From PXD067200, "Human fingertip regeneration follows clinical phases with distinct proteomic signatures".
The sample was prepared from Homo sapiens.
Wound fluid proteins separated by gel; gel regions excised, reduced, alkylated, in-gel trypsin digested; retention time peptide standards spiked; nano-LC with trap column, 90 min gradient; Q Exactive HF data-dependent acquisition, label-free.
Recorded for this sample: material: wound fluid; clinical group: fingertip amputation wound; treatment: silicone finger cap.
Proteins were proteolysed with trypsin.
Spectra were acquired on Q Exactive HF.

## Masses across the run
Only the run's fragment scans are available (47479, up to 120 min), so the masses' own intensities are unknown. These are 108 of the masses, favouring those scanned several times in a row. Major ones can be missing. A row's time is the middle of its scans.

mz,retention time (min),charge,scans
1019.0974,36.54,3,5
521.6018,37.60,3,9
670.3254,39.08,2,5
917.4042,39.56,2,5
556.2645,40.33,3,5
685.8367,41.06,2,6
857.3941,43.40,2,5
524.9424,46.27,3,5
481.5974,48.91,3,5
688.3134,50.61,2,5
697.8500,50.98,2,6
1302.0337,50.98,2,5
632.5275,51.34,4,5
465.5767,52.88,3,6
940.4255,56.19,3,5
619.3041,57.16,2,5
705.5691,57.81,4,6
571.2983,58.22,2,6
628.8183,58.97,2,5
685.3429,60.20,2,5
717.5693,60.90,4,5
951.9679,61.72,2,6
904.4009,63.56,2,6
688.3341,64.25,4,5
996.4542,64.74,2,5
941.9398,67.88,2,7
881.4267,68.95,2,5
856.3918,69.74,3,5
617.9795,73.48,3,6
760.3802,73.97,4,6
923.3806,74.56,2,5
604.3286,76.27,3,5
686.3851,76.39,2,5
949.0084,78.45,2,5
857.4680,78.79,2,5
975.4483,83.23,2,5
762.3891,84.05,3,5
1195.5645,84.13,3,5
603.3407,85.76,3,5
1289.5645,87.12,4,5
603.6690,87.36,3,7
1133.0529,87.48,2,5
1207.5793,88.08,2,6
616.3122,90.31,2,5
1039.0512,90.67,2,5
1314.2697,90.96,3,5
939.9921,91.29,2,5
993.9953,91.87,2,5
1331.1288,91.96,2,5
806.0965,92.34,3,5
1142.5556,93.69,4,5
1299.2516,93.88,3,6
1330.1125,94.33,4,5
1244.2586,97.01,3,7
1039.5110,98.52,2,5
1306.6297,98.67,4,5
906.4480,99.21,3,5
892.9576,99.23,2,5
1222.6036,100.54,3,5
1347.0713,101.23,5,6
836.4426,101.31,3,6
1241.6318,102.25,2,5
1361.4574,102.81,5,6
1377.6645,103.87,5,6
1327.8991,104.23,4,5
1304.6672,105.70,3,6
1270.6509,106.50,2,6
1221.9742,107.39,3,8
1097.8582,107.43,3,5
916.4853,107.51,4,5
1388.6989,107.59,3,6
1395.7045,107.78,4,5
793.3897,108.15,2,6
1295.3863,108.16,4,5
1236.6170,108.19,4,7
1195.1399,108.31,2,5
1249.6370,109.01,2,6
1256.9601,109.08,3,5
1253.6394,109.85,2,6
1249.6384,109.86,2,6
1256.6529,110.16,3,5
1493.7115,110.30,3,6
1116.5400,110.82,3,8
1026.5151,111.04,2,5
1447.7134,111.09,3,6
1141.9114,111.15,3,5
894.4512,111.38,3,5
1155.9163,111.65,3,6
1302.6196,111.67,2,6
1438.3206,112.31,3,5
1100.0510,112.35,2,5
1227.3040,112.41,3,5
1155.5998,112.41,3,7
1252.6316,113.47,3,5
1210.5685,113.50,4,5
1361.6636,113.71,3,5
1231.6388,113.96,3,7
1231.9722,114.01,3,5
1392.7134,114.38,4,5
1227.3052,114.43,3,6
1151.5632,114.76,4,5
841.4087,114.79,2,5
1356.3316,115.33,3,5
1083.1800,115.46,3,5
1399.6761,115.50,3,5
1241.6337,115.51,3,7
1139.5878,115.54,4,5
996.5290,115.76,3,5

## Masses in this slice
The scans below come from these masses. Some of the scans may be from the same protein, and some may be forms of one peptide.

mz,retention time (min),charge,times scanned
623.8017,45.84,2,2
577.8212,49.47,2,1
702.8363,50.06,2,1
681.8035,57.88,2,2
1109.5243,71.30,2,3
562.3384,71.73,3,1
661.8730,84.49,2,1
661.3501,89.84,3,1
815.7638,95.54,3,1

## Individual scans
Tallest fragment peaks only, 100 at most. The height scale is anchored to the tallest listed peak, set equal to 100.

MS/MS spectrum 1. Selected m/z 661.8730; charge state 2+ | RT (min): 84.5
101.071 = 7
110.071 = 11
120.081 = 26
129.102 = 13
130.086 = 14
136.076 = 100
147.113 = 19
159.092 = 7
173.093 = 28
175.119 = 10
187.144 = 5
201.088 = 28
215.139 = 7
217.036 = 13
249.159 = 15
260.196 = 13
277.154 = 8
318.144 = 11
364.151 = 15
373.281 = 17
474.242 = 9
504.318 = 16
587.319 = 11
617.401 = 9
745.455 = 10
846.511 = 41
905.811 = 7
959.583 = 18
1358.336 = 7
Labelled peaks: 147.113 = y(1) | 260.196 = y(2) | 373.281 = y(3) | 504.318 = y(4) | 617.401 = y(5) | 745.455 = y(6) | 846.511 = y(7) | 959.583 = y(8) | 201.088 = b(2) | 364.151 = b(3) | 129.102 = y(1)-H2O | 130.086 = y(1)-NH3 | 173.093 = a(2) | 187.144 = internal LT-CO | 215.139 = internal LT | 249.159 = internal YL-CO | 277.154 = internal YL | 101.071 = imm. Q | 136.076 = imm. Y
Top candidate: EAYLTQLMIIK 99%

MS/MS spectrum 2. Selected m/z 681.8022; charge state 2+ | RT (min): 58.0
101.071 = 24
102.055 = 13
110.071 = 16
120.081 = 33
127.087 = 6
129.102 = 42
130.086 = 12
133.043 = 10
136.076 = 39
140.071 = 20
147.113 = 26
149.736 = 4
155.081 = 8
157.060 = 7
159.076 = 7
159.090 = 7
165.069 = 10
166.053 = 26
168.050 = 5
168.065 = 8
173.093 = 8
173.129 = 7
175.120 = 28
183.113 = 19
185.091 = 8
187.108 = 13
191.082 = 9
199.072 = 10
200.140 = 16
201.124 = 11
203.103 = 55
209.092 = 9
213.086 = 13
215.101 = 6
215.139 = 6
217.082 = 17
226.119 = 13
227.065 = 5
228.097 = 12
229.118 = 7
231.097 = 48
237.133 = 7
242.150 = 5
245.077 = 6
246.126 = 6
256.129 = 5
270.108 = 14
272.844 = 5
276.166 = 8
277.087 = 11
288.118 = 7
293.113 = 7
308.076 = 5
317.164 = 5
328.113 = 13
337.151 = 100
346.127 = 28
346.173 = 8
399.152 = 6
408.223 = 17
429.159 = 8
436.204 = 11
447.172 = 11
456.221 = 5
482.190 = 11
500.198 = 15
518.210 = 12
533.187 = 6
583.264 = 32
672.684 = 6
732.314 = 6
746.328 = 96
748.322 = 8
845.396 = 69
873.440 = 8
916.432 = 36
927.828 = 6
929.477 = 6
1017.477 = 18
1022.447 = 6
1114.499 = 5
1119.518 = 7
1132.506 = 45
Labelled peaks: 175.120 = y(1) | 583.264 = y(4) | 746.328 = y(5) | 845.396 = y(6) | 916.432 = y(7) | 1017.477 = y(8) | 1132.506 = y(9) | 231.097 = b(2) | 346.127 = b(3) | 447.172 = b(4) | 518.210 = b(5) | 1114.499 = y(9)-H2O | 213.086 = b(2)-H2O | 328.113 = b(3)-H2O | 429.159 = b(4)-H2O | 500.198 = b(5)-H2O | 203.103 = a(2) | 155.081 = internal TA-H2O | 173.093 = internal TA | 199.072 = internal DT-H2O | 217.082 = internal DT | 227.065 = internal ED-H2O | 245.077 = internal ED | 270.108 = internal DTA-H2O | 288.118 = internal DTA | 102.055 = imm. E | 136.076 = imm. Y
Top candidate: TEDTAVYYC(+71.04)AR 70%

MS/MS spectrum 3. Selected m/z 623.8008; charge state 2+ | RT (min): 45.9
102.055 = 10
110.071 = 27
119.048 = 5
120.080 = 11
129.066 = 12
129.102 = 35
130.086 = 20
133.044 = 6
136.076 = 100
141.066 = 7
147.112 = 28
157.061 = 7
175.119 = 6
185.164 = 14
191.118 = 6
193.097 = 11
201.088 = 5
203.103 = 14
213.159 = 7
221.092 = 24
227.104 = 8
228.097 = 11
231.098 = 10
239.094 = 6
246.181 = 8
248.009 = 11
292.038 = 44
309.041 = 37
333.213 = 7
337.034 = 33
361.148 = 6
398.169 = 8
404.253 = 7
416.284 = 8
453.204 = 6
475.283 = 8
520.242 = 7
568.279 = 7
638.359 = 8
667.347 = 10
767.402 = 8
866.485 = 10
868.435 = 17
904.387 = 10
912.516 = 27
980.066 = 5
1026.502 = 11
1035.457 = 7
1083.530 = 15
Labelled peaks: 147.112 = y(1) | 246.181 = y(2) | 333.213 = y(3) | 404.253 = y(4) | 475.283 = y(5) | 638.359 = y(6) | 767.402 = y(7) | 868.435 = y(8) | 1026.502 = y(10) | 1083.530 = y(11) | 221.092 = b(2) | 129.102 = y(1)-H2O | 130.086 = y(1)-NH3 | 361.148 = b(4)-H2O | 193.097 = a(2) | 102.055 = imm. E | 136.076 = imm. Y
Top candidate: YGGTTEYAASVK 99%

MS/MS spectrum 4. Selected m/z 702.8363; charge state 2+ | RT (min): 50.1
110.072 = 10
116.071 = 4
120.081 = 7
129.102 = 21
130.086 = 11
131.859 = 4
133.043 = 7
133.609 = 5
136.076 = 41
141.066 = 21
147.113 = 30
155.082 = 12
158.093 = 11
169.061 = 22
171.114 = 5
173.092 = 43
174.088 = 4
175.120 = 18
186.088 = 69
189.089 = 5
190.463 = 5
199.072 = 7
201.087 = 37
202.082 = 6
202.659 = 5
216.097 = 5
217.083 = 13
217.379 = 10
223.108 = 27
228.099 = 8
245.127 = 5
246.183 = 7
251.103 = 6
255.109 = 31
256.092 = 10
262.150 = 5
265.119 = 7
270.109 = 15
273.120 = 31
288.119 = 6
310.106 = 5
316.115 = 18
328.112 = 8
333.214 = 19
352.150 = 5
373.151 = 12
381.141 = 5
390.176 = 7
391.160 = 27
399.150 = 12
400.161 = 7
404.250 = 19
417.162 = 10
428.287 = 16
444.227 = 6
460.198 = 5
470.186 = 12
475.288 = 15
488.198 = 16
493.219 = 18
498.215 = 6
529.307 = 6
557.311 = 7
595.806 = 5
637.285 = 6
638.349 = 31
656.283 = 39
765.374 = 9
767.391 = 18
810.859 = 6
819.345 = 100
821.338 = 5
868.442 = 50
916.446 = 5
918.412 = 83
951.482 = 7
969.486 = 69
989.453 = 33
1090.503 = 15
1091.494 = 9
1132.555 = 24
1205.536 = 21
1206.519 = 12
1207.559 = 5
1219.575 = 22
Labelled peaks: 147.113 = y(1) | 246.183 = y(2) | 333.214 = y(3) | 404.250 = y(4) | 475.288 = y(5) | 638.349 = y(6) | 767.391 = y(7) | 868.442 = y(8) | 969.486 = y(9) | 1132.555 = y(10) | 1219.575 = y(11) | 186.088 = b(2) | 273.120 = b(3) | 129.102 = y(1)-H2O | 130.086 = y(1)-NH3 | 951.482 = y(9)-H2O | 169.061 = b(2)-NH3 | 255.109 = b(3)-H2O | 256.092 = b(3)-NH3 | 158.093 = a(2) | 245.127 = a(3) | 352.150 = internal SYT | 136.076 = imm. Y
Top candidate: ANSYTTEYAASVK 99%

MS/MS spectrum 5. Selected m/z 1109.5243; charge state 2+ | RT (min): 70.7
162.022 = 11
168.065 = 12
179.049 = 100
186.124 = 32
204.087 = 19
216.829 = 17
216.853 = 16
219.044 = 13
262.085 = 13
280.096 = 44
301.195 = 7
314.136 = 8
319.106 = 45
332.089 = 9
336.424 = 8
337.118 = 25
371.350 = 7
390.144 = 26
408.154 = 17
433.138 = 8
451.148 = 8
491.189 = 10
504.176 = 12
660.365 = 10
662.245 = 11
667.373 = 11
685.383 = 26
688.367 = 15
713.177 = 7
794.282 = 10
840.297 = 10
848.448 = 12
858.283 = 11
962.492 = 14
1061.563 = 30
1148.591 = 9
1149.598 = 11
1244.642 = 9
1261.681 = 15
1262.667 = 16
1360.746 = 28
Labelled peaks: 179.049 = y(1) | 280.096 = y(2) | 337.118 = y(3) | 408.154 = y(4) | 858.283 = y(8) | 685.383 = b(7) | 848.448 = b(8) | 962.492 = b(9) | 1061.563 = b(10) | 1148.591 = b(11) | 1261.681 = b(12) | 1360.746 = b(13) | 262.085 = y(2)-H2O | 319.106 = y(3)-H2O | 390.144 = y(4)-H2O | 491.189 = y(5)-H2O | 840.297 = y(8)-H2O | 667.373 = b(7)-H2O | 1244.642 = b(12)-NH3 | 186.124 = internal GK | 451.148 = internal M(+15.99)SDT | 688.367 = internal PTLYNV | 1149.598 = b(11) M+1
Top candidate: STGKPTLYNVSLVM(+15.99)SDTAGTC(+57.02) 99%

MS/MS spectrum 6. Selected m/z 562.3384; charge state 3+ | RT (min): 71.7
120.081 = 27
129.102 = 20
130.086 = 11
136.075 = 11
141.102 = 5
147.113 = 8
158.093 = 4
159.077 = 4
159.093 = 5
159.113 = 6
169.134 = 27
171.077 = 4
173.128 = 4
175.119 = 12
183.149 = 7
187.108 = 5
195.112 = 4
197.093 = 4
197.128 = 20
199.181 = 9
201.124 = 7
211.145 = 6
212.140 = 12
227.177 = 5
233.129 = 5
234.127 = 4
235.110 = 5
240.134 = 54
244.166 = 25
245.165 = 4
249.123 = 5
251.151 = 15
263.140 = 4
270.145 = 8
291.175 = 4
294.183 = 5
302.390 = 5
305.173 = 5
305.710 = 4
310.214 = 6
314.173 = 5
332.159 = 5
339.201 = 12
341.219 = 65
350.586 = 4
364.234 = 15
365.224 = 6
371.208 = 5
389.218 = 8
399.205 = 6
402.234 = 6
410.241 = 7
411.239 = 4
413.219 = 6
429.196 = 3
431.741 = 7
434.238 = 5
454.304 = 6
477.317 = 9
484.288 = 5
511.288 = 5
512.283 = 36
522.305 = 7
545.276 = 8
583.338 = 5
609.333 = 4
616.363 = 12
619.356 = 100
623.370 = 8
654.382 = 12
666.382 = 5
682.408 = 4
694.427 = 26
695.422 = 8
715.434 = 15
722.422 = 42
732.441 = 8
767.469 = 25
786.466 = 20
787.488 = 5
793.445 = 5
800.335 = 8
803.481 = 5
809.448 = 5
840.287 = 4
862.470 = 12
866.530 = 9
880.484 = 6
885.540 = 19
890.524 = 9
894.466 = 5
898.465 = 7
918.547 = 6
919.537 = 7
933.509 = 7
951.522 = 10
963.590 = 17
Labelled peaks: 147.113 = y(1) | 244.166 = y(2) | 341.219 = y(3) | 454.304 = y(4) | 654.382 = y(6) | 767.469 = y(7) | 866.530 = y(8) | 963.590 = y(9) | 171.077 = b(1) | 413.219 = b(3) | 512.283 = b(4) | 609.333 = b(5) | 305.173 = b(5)++ | 722.422 = b(6) | 410.241 = b(7)++ | 918.547 = b(8) | 616.363 = b(11)++ | 129.102 = y(1)-H2O | 130.086 = y(1)-NH3 | 484.288 = a(4) | 694.427 = a(6) | 310.214 = internal VPL | 314.173 = internal IAE
Top candidate: (+42.01)-QKNVPLPVIAELPPK 90%

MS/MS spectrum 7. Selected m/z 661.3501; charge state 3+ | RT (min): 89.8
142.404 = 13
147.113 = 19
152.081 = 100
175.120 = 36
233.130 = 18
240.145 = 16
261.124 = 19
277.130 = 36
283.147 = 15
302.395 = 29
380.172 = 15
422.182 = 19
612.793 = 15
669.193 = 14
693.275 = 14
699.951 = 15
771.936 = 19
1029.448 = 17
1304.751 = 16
Labelled peaks: no assignments
Top candidate: unassigned

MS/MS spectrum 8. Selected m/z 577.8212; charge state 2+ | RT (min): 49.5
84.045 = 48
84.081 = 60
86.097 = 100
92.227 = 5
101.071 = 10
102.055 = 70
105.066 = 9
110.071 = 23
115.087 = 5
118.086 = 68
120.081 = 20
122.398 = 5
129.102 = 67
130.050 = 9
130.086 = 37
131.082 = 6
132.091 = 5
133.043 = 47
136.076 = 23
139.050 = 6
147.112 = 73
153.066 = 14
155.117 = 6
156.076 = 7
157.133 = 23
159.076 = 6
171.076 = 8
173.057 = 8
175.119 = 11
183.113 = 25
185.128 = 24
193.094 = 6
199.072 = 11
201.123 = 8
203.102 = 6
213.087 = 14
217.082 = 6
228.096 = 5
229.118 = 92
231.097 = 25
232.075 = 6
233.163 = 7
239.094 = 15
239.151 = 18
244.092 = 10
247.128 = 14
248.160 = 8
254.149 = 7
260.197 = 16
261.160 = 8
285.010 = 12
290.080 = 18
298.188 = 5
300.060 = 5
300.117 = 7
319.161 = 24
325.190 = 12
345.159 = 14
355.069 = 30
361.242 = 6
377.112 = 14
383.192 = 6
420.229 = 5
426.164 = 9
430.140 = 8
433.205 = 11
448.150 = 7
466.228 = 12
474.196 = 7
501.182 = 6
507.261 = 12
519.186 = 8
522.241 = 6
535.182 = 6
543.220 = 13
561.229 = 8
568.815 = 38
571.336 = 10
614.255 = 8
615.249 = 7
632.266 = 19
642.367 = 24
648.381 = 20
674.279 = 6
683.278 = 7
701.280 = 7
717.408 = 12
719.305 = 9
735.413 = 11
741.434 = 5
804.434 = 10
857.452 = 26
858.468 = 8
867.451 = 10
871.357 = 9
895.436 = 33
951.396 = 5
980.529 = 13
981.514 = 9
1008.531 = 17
Labelled peaks: no assignments
Top candidate: no reliable match

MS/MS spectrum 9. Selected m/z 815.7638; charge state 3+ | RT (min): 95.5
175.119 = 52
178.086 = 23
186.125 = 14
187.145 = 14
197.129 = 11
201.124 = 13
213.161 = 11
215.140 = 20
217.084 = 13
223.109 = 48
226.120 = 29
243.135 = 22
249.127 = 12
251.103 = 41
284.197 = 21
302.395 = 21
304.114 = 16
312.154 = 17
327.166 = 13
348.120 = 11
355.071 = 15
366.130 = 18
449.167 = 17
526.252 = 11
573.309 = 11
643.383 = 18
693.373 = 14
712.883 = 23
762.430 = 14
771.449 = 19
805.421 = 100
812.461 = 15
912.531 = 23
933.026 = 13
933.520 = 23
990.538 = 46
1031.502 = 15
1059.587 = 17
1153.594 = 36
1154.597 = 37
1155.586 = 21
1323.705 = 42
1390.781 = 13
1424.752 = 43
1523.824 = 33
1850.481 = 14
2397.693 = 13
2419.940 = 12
Labelled peaks: 175.119 = y(1) | 805.421 = y(7) | 933.520 = y(8) | 990.538 = y(9) | 1153.594 = y(10) | 1323.705 = y(12) | 1424.752 = y(13) | 712.883 = y(13)++ | 1523.824 = y(14) | 933.026 = y(17)++ | 251.103 = b(2) | 366.130 = b(3) | 348.120 = b(3)-H2O | 449.167 = b(4)-H2O | 223.109 = a(2) | 186.125 = internal GK | 187.145 = internal TL-CO | 197.129 = internal TL-H2O | 201.124 = internal VT | 213.161 = internal LV | 215.140 = internal TL | 217.084 = internal DT | 243.135 = internal LE | 304.114 = internal SDT | 1154.597 = y(10) M+1
Top candidate: YSDTLELVVTGLYGKPFLSADR with an M+1 precursor 99%

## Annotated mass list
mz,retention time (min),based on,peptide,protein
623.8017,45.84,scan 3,YGGTTEYAASVK,IGHV3-49
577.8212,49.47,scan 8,not assigned,-
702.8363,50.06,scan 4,ANSYTTEYAASVK,IGHV3-72
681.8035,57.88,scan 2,TEDTAVYYC(+71.04)AR (uncertain),"IGHV3-72, if the peptide is right"
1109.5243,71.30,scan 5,STGKPTLYNVSLVM(+15.99)SDTAGTC(+57.02),Immunoglobulin mu heavy chain (P0DOX6)
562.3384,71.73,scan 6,(+42.01)-QKNVPLPVIAELPPK,Immunoglobulin mu heavy chain (P0DOX6)
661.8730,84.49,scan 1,EAYLTQLMIIK,FCAR
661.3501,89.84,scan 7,not assigned,-
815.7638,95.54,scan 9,YSDTLELVVTGLYGKPFLSADR with an M+1 precursor,FCAR

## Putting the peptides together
- Scans 1 and 9: 2 peptides of Immunoglobulin alpha Fc receptor (FCAR, P24071). These scans cover residues 54-64 and 111-132 of its 287 residues.
- Scans 5 and 6: 2 peptides of Immunoglobulin mu heavy chain (P0DOX6). These scans cover residues 223-237 and 555-575 of its 576 residues.